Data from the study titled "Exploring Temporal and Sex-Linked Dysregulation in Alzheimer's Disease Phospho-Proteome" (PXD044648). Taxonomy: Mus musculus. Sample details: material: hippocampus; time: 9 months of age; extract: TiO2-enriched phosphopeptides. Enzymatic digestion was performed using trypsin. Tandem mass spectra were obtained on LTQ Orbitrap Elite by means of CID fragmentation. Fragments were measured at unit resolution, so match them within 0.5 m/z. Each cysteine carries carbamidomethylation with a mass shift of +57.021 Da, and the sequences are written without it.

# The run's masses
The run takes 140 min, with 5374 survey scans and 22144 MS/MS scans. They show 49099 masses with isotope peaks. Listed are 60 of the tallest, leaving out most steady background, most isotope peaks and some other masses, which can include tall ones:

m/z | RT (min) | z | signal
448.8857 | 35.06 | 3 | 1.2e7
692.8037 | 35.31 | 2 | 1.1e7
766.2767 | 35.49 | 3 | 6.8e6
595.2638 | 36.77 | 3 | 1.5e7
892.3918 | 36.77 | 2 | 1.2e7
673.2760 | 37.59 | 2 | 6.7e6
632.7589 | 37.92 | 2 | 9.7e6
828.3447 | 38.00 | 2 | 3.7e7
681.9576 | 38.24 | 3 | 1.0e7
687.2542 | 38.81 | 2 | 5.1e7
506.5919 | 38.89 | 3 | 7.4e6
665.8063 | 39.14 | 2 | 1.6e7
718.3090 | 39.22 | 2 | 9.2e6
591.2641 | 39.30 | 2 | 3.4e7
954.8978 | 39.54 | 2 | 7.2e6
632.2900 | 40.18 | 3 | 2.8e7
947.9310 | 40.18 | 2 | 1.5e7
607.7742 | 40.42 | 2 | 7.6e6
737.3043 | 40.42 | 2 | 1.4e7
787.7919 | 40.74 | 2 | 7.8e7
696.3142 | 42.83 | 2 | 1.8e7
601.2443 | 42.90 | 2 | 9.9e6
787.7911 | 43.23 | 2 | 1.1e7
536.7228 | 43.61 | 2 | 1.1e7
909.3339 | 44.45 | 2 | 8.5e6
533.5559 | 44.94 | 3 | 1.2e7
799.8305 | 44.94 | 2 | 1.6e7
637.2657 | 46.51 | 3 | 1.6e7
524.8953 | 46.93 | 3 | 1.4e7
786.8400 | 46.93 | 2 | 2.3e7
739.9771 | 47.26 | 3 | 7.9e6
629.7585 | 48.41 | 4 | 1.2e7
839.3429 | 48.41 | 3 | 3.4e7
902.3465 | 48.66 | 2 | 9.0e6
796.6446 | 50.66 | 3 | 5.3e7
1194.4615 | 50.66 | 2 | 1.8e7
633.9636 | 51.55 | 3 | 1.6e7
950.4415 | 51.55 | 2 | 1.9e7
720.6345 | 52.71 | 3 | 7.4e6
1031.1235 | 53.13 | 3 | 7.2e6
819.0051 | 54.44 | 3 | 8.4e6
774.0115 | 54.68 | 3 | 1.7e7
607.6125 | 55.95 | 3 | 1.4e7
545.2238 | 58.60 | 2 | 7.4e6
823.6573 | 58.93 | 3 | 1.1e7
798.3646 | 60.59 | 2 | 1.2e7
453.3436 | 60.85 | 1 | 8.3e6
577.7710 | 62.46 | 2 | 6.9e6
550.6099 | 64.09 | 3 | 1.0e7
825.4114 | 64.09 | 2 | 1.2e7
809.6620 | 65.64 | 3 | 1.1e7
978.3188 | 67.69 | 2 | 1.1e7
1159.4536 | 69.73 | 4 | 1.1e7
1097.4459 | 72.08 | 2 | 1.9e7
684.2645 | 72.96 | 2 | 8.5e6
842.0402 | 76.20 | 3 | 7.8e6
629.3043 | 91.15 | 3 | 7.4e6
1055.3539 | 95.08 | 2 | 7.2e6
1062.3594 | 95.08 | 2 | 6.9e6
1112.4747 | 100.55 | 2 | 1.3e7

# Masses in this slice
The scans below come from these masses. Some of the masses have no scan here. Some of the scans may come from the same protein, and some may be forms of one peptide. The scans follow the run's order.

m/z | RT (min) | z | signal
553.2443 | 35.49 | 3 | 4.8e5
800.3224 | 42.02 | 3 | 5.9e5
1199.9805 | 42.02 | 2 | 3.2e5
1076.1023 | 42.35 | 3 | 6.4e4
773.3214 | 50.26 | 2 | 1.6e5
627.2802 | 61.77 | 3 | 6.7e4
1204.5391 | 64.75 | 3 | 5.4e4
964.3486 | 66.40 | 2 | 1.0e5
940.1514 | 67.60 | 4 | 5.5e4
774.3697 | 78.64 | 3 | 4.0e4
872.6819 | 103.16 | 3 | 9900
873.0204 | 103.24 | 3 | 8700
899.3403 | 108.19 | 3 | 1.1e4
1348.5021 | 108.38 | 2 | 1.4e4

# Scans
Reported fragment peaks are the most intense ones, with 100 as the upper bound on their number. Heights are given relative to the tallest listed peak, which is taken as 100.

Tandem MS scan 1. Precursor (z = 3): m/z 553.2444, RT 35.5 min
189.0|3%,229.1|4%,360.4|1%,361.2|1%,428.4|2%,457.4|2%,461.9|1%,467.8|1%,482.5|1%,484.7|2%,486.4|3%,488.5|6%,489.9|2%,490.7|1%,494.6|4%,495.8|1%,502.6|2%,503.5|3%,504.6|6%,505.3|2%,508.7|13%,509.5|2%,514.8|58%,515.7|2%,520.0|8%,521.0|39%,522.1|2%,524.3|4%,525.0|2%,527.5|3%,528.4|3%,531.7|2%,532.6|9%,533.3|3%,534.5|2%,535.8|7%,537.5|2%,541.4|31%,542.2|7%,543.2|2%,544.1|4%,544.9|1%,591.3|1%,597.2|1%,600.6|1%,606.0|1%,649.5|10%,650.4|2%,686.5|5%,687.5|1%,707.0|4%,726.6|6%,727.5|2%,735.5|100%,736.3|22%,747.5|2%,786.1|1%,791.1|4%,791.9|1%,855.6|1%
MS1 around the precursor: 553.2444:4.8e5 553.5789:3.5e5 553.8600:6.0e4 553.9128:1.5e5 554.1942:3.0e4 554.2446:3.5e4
First choice: STGDSQNLGS(ph)SSPGRK
Posterior probability: 35%
Lower-ranked matches: STGDSQNLGSSS(ph)PGRK - 35%; STGDSQNLGSS(ph)SPGRK - 25%
Same sequence; the site is what is uncertain.
Protein: Growth arrest-specific protein 7 (Gas7, Q60780)
Fragment matches under the best match: {"b2": 189.0, "b11-H3PO4^2": 508.7, "prec-H3PO4^3": 521.0, "y10-H2O^2": 532.6, "y10^2": 541.4, "y12^2": 649.5, "y14-H3PO4^2": 686.5, "y13^2": 707.0, "y14^2": 735.5}

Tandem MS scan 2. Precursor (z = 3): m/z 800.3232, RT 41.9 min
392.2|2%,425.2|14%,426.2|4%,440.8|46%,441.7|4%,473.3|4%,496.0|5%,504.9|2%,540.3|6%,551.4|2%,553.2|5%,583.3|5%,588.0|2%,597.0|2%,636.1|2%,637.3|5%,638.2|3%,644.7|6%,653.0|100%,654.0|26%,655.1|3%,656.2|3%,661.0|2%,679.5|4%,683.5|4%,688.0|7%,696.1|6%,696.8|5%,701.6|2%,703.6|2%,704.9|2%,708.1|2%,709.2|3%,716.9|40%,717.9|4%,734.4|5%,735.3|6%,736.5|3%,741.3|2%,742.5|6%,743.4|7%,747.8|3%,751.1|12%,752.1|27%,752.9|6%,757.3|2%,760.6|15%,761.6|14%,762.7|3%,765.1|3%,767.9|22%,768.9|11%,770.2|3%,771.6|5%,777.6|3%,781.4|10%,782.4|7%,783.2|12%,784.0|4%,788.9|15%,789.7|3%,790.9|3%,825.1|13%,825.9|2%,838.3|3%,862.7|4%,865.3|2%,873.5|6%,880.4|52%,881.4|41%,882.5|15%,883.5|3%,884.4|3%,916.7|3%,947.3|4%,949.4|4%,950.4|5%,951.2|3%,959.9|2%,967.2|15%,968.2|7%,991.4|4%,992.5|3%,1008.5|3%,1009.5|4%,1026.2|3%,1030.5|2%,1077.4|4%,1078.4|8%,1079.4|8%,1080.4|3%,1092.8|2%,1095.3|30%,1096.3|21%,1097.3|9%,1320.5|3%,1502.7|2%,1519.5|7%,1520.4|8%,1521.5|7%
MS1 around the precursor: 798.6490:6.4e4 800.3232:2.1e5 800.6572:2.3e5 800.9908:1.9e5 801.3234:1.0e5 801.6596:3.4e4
First choice: SEMCENSEQPQAQPET(ph)PTQK
Posterior probability: 70%
Lower-ranked matches: SEMCENSEQPQAQPETPT(ph)QK - 25%
Same sequence; the site is what is uncertain.
Protein: Reticulon-3 (Rtn3, Q9ES97)
Fragment matches under the best match: {"y7^2": 440.8, "y4": 473.3, "y5-H2O": 636.1, "y11^2": 653.0, "y12^2": 716.9, "b6": 751.1, "b13^2": 760.6, "prec-H3PO4^3": 767.9, "y13^2": 781.4, "y6": 783.2, "y14^2": 825.1, "b7": 838.3, "y7": 880.4, "b8": 967.2, "b8+i": 968.2, "y8": 1008.5, "b19-H3PO4^2 or b9-NH3": 1078.4, "b9": 1095.3, "b9+i": 1096.3, "b11": 1320.5, "b13": 1519.5, "b13+i": 1520.4}

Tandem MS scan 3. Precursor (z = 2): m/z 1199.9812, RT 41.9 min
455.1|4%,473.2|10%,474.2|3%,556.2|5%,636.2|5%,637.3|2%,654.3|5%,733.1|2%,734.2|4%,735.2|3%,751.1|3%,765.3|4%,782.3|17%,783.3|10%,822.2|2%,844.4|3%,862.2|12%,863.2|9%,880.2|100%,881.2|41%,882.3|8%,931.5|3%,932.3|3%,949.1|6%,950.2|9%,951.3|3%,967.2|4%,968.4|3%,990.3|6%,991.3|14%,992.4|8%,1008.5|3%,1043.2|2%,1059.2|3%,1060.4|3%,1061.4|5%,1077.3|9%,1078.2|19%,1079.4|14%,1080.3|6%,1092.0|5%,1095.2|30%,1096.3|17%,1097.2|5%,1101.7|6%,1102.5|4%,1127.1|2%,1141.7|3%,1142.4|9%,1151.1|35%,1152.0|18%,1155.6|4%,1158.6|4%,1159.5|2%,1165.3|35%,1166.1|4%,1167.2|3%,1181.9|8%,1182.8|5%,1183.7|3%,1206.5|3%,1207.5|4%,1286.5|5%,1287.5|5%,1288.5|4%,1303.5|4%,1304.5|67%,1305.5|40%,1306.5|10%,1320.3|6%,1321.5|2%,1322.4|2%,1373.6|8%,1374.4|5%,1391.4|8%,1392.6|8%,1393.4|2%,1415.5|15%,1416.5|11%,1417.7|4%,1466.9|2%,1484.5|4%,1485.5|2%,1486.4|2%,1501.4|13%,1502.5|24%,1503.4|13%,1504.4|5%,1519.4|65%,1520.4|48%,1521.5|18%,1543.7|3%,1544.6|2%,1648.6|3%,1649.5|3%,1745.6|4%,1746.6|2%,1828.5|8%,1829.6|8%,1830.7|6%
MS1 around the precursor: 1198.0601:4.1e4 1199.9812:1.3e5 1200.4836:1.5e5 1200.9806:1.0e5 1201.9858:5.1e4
First choice: SEMCENSEQPQAQPET(ph)PTQK
Posterior probability: 90%
Lower-ranked matches: SEMCENSEQPQAQPETPT(ph)QK - 10%
Same sequence; the site is what is uncertain.
Protein: Reticulon-3 (Rtn3, Q9ES97)
Fragment matches under the best match: {"y4-H2O": 455.1, "y4": 473.2, "y4+i": 474.2, "y5-H3PO4": 556.2, "y5-H2O": 636.2, "y5-H2O+i": 637.3, "y5": 654.3, "b6-H2O": 733.1, "b6-NH3": 734.2, "b6": 751.1, "y7-H3PO4": 782.3, "y7-H2O": 862.2, "y7": 880.2, "y7+i": 881.2, "b8-H2O": 949.1, "b8-NH3": 950.2, "b8-NH3+i": 951.3, "b8": 967.2, "b8+i": 968.4, "y8-H2O": 990.3, "y8-NH3": 991.3, "y8-NH3+i": 992.4, "y9-H2O": 1061.4, "b9-H2O": 1077.3, "b9-NH3": 1078.2, "y9": 1079.4, "y9+i": 1080.3, "b9": 1095.2, "b9+i": 1096.3, "prec-H3PO4^2": 1151.1, "y11-H3PO4": 1206.5, "y10": 1207.5, "y11-H2O": 1286.5, "b11-NH3": 1303.5, "y11": 1304.5, "y11+i": 1305.5, "b11": 1320.3, "b11+i": 1321.5, "b12": 1391.4, "b12+i": 1392.6, "y12-NH3": 1415.5, "y12-NH3+i": 1416.5, "b13-H2O": 1501.4, "b13-NH3": 1502.5, "b13-NH3+i": 1503.4, "b13": 1519.4, "b13+i": 1520.4, "y13-H2O": 1543.7, "y14": 1648.6, "y14+i": 1649.5, "b16-H3PO4": 1828.5, "b16-H3PO4+i": 1829.6}

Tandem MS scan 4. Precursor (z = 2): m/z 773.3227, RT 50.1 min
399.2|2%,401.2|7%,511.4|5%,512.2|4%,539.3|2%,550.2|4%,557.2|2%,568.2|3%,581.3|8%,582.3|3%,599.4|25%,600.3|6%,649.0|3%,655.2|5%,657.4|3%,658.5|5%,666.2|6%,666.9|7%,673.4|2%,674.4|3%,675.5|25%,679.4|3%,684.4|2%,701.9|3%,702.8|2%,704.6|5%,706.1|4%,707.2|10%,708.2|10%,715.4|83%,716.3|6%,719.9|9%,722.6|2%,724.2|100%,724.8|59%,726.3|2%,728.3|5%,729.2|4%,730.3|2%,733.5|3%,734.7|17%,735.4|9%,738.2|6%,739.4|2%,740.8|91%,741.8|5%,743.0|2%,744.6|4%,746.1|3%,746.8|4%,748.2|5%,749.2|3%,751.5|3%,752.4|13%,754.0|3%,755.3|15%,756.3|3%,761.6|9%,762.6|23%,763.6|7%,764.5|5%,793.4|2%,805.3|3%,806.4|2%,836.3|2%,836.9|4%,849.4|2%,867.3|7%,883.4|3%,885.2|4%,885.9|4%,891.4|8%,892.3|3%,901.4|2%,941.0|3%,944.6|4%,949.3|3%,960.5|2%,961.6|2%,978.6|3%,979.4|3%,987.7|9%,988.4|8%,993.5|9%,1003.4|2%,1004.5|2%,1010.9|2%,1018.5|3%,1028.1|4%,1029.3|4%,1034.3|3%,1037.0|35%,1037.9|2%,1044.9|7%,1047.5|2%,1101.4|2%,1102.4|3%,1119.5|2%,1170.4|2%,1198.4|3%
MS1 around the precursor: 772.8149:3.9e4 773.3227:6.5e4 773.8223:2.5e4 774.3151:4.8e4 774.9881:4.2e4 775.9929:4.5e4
First choice: unknown

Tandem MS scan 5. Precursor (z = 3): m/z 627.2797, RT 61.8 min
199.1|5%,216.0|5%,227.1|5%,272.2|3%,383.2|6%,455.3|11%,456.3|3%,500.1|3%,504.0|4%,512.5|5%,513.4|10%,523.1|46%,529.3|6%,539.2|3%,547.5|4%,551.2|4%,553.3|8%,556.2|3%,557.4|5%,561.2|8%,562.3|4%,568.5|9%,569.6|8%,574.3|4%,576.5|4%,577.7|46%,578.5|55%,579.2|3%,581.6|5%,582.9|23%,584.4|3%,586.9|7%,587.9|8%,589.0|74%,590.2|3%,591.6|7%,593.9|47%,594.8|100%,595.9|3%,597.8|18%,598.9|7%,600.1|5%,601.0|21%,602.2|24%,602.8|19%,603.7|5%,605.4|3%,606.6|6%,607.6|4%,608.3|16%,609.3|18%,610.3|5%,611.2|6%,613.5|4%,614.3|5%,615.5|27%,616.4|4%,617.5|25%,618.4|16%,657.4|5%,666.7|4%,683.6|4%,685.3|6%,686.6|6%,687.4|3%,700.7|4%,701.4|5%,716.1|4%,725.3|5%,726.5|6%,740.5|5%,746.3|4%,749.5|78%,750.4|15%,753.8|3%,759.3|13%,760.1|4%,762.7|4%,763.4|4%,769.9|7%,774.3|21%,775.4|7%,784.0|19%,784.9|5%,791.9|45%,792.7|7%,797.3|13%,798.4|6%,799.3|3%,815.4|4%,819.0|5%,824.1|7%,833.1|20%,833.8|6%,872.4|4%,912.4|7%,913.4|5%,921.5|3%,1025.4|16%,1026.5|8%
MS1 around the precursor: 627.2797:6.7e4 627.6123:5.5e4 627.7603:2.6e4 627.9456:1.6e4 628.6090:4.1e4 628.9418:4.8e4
First choice: TNS(ph)PSISPSMLSNAEHK
Posterior probability: 95%
Protein: Ataxin-2 (Atxn2, O70305)
Fragment matches: {"b3": 383.2, "y15-H3PO4^3": 523.1, "y16^3": 593.9, "prec-H3PO4^3": 594.8, "y11^2": 601.0, "y14^2": 749.5, "y15-H3PO4^2": 784.0, "y15^2": 833.1}

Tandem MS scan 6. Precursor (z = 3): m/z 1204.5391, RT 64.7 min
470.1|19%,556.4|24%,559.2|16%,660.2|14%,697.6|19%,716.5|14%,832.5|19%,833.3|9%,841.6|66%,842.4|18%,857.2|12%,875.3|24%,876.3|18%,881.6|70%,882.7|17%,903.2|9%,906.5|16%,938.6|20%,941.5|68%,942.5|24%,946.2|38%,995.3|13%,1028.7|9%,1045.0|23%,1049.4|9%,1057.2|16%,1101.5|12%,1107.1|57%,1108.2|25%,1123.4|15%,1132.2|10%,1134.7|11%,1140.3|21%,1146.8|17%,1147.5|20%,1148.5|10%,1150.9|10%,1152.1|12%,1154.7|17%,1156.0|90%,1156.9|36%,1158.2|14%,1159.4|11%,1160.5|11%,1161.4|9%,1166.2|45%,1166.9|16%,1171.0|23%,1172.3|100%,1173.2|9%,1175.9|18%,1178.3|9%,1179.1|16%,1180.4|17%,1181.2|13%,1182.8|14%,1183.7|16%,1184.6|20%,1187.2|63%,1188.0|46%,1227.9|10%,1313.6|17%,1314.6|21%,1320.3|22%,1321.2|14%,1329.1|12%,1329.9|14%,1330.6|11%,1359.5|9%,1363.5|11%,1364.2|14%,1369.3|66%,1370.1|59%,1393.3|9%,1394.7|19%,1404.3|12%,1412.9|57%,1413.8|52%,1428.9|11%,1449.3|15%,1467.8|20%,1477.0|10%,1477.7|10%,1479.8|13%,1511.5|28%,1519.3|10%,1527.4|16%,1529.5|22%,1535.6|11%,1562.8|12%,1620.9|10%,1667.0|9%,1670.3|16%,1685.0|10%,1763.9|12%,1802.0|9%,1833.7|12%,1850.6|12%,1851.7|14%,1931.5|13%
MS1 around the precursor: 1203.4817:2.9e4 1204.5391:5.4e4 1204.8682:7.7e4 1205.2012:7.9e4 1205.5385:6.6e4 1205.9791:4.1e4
First choice: (ac)-AESSAATQSPSVSSSSSGAEPSALGGGGGS(ph)PGACPALGAK
Posterior probability: 40%
Lower-ranked matches: (ac)-AESSAATQS(ph)PSVSSSSSGAEPSALGGGGGSPGACPALGAK - 15%; (ac)-AESSAATQSPSVSSSSSGAEPS(ph)ALGGGGGSPGACPALGAK - 10%
Same sequence; the site is what is uncertain.
Protein: Reticulon-3 (Rtn3, Q9ES97), if the peptide is right
Fragment matches under the best match: {"b5-H2O": 470.1, "y6": 556.4, "b6": 559.2, "b7": 660.2, "y7": 716.5, "b9": 875.3, "y20^2": 881.6, "y10": 941.5, "y10+i": 942.5, "y21^2": 946.2, "y12-H2O": 1147.5, "y12-H2O+i": 1148.5, "b26^2": 1166.9, "prec-H3PO4^3": 1172.3, "b14-H2O": 1314.6, "y31^2": 1369.3, "y32^2": 1412.9, "y33^2": 1477.0, "b34-H3PO4^2 or y18-H3PO4": 1479.8, "y34^2": 1527.4, "y35^2": 1562.8}

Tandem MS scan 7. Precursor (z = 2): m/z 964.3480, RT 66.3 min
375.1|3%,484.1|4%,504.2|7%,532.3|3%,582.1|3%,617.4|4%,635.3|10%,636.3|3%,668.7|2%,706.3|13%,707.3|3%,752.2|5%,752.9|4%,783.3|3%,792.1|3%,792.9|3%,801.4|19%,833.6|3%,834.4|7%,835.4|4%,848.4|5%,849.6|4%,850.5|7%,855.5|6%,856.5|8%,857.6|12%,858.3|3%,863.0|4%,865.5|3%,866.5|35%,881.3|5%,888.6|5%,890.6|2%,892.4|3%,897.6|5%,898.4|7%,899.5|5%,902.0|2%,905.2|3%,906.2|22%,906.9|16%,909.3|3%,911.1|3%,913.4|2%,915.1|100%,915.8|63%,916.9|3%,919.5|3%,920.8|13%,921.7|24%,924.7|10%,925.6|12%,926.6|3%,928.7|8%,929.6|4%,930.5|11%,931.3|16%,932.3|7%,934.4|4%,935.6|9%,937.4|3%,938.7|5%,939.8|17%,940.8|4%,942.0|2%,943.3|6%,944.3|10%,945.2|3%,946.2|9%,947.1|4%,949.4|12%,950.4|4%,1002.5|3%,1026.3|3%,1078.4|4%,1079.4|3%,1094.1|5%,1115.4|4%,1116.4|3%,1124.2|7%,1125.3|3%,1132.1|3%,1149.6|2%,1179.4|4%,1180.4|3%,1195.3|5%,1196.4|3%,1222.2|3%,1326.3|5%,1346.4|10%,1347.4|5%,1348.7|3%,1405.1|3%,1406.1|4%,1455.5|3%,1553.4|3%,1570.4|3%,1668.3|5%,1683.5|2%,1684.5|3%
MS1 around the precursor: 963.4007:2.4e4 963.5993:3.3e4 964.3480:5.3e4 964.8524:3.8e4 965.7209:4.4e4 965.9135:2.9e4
First choice: DIGS(ph)ES(ph)TEDQAMEDIK
Posterior probability: 90%
Lower-ranked matches: DIGS(ph)EST(ph)EDQAMEDIK - 10%
Same sequence; the site is what is uncertain.
Protein: Alpha-S1-casein (CSN1S1, P02662, Bos taurus), a common contaminant
Fragment matches under the best match: {"y3": 375.1, "b5-H3PO4": 484.1, "y4": 504.2, "b5": 582.1, "y5": 635.3, "y5+i": 636.3, "y6": 706.3, "y6+i": 707.3, "b7-H3PO4": 752.2, "y14-H3PO4^2": 801.4, "y7": 834.4, "y7+i": 835.4, "b8-H3PO4": 881.3, "y15^2": 906.9, "prec-H3PO4^2": 915.1, "y8-H2O": 931.3, "y8": 949.4, "y8+i": 950.4, "y9": 1078.4, "y9+i": 1079.4, "y10": 1179.4, "y10+i": 1180.4, "b11-H3PO4": 1195.3, "b11-H3PO4+i": 1196.4, "y11": 1346.4, "y11+i": 1347.4, "b13-H3PO4": 1455.5, "b13": 1553.4, "b15-H3PO4": 1683.5, "b15-H3PO4+i": 1684.5}

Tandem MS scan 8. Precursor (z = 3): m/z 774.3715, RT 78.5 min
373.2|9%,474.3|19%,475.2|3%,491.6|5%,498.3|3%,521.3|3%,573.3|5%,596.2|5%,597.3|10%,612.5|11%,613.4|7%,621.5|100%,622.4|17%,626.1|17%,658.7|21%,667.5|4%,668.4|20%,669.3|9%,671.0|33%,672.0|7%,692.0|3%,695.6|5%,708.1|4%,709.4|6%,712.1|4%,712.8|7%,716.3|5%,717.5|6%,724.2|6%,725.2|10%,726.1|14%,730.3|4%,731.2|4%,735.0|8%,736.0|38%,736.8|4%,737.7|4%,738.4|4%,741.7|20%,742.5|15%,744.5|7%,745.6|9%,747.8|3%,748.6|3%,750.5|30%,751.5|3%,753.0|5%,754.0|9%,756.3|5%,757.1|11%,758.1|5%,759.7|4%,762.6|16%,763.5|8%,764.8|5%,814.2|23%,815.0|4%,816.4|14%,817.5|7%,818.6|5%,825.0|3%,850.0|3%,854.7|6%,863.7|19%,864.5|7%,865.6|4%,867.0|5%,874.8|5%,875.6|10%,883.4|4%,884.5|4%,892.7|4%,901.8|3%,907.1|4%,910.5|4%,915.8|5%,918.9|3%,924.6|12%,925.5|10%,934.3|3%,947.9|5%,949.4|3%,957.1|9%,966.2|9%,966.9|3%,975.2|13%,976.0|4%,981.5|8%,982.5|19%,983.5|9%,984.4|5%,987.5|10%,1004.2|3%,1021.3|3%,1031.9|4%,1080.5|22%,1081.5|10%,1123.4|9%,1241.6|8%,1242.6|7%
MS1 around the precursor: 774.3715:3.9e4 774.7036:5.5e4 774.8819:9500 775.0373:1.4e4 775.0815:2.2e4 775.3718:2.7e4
First choice: S(ph)LEGEVASQVPNTLNEVTPEK
Posterior probability: 95%
Protein: Reticulon-3 (Rtn3, Q9ES97)
Fragment matches: {"y3": 373.2, "y4": 474.3, "y4+i": 475.2, "b5-H3PO4": 498.3, "y5": 573.3, "b5": 596.2, "b6-H3PO4 or b12-H3PO4^2": 597.3, "y11-H2O^2": 612.5, "y11^2": 621.5, "b7-H3PO4": 668.4, "b7-H3PO4+i": 669.3, "y12^2": 671.0, "y13-H2O^2": 726.1, "prec-H3PO4^3": 741.7, "y15^2": 814.2, "y7": 816.4, "y7+i": 817.5, "y16^2": 863.7, "b17-H3PO4^2": 875.6, "b9-H3PO4": 883.4, "b17^2": 924.6, "b18-H2O^2": 966.2, "b18^2": 975.2, "b9": 981.5, "b10-H3PO4": 982.5, "b10-H3PO4+i": 983.5, "b10": 1080.5, "b10+i": 1081.5, "y11": 1241.6, "y11+i": 1242.6}

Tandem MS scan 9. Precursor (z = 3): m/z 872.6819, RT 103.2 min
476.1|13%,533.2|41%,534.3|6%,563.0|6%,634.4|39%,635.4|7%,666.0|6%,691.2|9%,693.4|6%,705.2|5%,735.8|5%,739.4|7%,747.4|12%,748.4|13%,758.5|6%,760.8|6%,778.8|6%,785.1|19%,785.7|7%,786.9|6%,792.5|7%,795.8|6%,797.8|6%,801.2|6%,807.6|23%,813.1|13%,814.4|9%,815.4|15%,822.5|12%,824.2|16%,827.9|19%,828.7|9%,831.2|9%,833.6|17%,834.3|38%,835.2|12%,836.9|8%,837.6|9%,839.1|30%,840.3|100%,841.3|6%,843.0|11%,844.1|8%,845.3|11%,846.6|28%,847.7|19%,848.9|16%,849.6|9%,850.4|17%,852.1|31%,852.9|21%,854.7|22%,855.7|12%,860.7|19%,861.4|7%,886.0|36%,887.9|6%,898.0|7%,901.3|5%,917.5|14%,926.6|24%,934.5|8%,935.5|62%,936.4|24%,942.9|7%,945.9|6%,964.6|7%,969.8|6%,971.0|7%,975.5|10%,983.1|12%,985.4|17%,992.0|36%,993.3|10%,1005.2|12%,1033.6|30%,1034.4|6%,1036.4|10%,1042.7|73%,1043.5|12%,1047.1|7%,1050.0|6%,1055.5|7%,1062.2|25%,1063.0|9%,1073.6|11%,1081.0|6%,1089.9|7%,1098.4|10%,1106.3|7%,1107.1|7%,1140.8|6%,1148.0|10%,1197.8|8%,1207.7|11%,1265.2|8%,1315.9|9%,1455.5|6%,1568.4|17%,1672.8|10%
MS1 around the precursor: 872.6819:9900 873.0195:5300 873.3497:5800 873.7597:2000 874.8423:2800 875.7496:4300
First choice: YVEDTDGS(ph)S(ph)PEDLMAVLTGAEEK
Posterior probability: 60%
Lower-ranked matches: YVEDT(ph)DGSS(ph)PEDLMAVLTGAEEK - 35%
Same sequence; the site is what is uncertain.
Protein: Reticulon-3 (Rtn3, Q9ES97)
Fragment matches under the best match: {"y4": 476.1, "y5": 533.2, "y5+i": 534.3, "y6": 634.4, "y6+i": 635.4, "b6-H2O": 705.2, "b13-H3PO4^2": 735.8, "y7": 747.4, "b13^2": 785.1, "b15-H3PO4^2": 836.9, "prec-H3PO4^3": 840.3, "y8": 846.6, "y8+i": 847.7, "b14^2": 850.4, "b15^2": 886.0, "y9": 917.5, "b16-H2O^2": 926.6, "b16^2": 935.5, "b17-H3PO4^2": 942.9, "b17-H2O^2": 983.1, "b17^2": 992.0, "y18^2": 1005.2, "b18-H2O^2": 1033.6, "b18^2": 1042.7, "y19^2": 1055.5, "b19-H2O^2": 1062.2, "b12": 1455.5, "b13": 1568.4}

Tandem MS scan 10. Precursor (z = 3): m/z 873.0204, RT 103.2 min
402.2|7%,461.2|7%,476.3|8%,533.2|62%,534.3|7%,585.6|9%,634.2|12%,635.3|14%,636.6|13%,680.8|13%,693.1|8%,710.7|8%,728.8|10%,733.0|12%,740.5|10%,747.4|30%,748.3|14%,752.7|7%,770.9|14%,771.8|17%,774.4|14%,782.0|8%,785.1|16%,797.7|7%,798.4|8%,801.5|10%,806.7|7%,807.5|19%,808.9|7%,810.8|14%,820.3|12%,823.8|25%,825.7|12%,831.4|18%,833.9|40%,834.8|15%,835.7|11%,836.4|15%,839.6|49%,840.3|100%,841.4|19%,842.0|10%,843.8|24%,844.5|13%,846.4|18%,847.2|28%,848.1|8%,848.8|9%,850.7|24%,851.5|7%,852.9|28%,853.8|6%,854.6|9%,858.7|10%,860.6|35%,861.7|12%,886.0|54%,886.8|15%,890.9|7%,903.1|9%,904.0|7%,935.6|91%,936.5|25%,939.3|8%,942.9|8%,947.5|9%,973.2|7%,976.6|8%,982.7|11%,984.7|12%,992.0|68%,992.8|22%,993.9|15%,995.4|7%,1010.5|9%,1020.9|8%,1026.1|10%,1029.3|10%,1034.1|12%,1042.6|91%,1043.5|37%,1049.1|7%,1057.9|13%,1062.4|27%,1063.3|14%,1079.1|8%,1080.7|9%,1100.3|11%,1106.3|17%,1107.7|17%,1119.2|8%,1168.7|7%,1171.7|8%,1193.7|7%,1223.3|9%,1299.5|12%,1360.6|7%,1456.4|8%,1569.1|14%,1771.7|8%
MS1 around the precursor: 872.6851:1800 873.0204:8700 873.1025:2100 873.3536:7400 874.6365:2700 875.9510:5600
First choice: YVEDT(ph)DGSS(ph)PEDLMAVLTGAEEK via the M+1 peak
Posterior probability: 50%
Lower-ranked matches: YVEDTDGS(ph)S(ph)PEDLMAVLTGAEEK via the M+1 peak - 20%; Y(ph)VEDTDGSS(ph)PEDLMAVLTGAEEK via the M+1 peak - 10%; YVEDT(ph)DGS(ph)SPEDLMAVLTGAEEK via the M+1 peak - 5%
Same sequence; the site is what is uncertain.
Protein: Reticulon-3 (Rtn3, Q9ES97)
Fragment matches under the best match: {"b6^2": 402.2, "y4": 476.3, "y5": 533.2, "y5+i": 534.3, "y6": 634.2, "y7": 747.4, "y7+i": 748.3, "b6-H2O or b13^2": 785.1, "b14-H3PO4^2": 801.5, "prec-H3PO4^3": 840.3, "y8": 846.4, "b14^2": 850.7, "y17-H3PO4^2": 858.7, "b15^2": 886.0, "b16^2": 935.6, "b17-H3PO4^2": 942.9, "b17^2": 992.0, "b18^2": 1042.6, "b20^2": 1106.3, "y21-H2O^2": 1168.7, "b16-H3PO4": 1771.7}

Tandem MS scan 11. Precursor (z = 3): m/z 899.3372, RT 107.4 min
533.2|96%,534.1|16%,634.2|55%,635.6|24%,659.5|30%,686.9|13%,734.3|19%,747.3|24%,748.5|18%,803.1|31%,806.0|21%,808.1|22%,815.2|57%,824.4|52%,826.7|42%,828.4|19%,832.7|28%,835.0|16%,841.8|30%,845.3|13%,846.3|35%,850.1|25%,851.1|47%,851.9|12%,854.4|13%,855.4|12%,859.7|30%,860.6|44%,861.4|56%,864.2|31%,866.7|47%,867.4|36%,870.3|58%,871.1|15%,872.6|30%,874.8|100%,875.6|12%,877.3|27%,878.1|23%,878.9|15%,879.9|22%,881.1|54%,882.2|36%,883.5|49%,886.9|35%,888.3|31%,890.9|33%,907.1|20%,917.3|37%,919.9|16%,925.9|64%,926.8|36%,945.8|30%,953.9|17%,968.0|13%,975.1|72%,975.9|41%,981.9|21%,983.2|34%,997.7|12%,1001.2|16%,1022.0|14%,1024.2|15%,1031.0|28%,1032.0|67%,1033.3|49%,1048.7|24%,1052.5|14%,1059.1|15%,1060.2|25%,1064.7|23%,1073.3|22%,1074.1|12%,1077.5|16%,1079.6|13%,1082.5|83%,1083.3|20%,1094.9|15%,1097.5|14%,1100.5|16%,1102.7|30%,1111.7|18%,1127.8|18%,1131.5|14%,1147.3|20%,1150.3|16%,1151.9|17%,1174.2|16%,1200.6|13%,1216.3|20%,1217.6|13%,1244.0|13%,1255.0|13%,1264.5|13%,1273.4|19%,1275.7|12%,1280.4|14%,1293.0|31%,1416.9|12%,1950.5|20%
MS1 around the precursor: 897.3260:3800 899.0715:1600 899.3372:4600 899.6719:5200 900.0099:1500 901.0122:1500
First choice: YVEDT(ph)DGS(ph)S(ph)PEDLMAVLTGAEEK
Posterior probability: 65%
Lower-ranked matches: Y(ph)VEDTDGS(ph)S(ph)PEDLMAVLTGAEEK - 20%
Same sequence; the site is what is uncertain.
Protein: Reticulon-3 (Rtn3, Q9ES97)
Fragment matches under the best match: {"y5": 533.2, "y5+i": 534.1, "y6": 634.2, "y7": 747.3, "b6": 803.1, "y8-H2O": 828.4, "y8": 846.3, "prec-H3PO4^3": 866.7, "y9": 917.3, "b15^2": 925.9, "b16^2": 975.1, "b17^2": 1032.0, "b18-H3PO4^2": 1033.3, "b18-H2O^2": 1073.3, "b18^2": 1082.5, "b20-H3PO4^2": 1097.5, "y21^2": 1217.6, "b22^2": 1275.7}

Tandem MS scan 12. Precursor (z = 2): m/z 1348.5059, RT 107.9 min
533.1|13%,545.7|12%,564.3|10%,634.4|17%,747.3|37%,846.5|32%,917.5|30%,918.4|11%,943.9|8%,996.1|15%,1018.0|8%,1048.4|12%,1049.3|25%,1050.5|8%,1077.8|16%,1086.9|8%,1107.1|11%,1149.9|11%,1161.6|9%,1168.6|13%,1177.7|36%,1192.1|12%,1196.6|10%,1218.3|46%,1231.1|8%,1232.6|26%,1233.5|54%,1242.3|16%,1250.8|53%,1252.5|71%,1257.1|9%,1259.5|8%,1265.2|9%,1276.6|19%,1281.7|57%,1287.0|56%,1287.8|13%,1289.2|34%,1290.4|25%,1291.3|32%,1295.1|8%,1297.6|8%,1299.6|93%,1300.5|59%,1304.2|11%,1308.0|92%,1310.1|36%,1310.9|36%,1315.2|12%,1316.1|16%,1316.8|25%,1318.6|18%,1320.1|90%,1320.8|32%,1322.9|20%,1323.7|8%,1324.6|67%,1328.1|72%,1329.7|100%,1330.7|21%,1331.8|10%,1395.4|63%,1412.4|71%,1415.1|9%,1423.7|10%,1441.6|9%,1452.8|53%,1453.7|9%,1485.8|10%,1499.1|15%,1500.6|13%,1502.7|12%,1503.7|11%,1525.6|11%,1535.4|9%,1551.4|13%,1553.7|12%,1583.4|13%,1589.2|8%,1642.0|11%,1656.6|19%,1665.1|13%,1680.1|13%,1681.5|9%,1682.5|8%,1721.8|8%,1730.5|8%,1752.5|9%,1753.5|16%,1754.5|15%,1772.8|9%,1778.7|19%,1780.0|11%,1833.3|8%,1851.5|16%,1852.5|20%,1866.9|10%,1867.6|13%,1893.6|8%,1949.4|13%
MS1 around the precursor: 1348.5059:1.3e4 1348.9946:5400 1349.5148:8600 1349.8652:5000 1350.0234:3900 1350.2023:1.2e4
First choice: YVEDT(ph)DGS(ph)S(ph)PEDLMAVLTGAEEK
Posterior probability: 95%
Protein: Reticulon-3 (Rtn3, Q9ES97)
Fragment matches: {"y5": 533.1, "y6": 634.4, "y7": 747.3, "y8": 846.5, "y9": 917.5, "y9+i": 918.4, "y10": 1048.4, "y11": 1161.6, "y21-H3PO4^2": 1168.6, "y12-NH3": 1259.5, "y12": 1276.6, "b10": 1291.3, "prec-H3PO4^2": 1299.6, "y14-NH3": 1485.8, "y14": 1502.7, "y14+i": 1503.7, "b12": 1535.4, "b14-H3PO4": 1681.5, "b14-H3PO4+i": 1682.5, "b15-H3PO4": 1752.5, "b16-H3PO4": 1851.5, "b16-H3PO4+i": 1852.5, "y17": 1893.6}

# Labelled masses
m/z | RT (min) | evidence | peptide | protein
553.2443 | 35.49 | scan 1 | STGDSQNLGS(ph)SSPGRK (site uncertain) | Gas7
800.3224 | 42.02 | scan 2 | SEMCENSEQPQAQPET(ph)PTQK (site uncertain) | Rtn3
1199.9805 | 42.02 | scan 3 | SEMCENSEQPQAQPET(ph)PTQK (site uncertain) | Rtn3
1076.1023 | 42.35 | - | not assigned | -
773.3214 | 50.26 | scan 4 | not assigned | -
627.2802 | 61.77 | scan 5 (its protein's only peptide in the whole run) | TNS(ph)PSISPSMLSNAEHK | Atxn2 (rests on one peptide)
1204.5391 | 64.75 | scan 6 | (ac)-AESSAATQSPSVSSSSSGAEPSALGGGGGS(ph)PGACPALGAK (only a guess) | Rtn3, if the peptide is right
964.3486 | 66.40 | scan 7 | DIGS(ph)ES(ph)TEDQAMEDIK (site uncertain) | CSN1S1 of Bos taurus, a contaminant
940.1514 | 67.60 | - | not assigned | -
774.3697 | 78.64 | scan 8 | S(ph)LEGEVASQVPNTLNEVTPEK | Rtn3
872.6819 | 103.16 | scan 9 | YVEDTDGS(ph)S(ph)PEDLMAVLTGAEEK (site uncertain) | Rtn3
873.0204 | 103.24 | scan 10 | YVEDT(ph)DGSS(ph)PEDLMAVLTGAEEK via the M+1 peak (site uncertain) | Rtn3
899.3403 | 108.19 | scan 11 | YVEDT(ph)DGS(ph)S(ph)PEDLMAVLTGAEEK (site uncertain) | Rtn3
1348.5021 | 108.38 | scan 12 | YVEDT(ph)DGS(ph)S(ph)PEDLMAVLTGAEEK | Rtn3

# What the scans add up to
- Scans 2, 3, 8, 9, 10, 11 and 12: 3 peptides of Reticulon-3 (Rtn3, Q9ES97). These scans cover residues 509-549 and 589-611 of its 964 residues. Scan 6 may belong here too.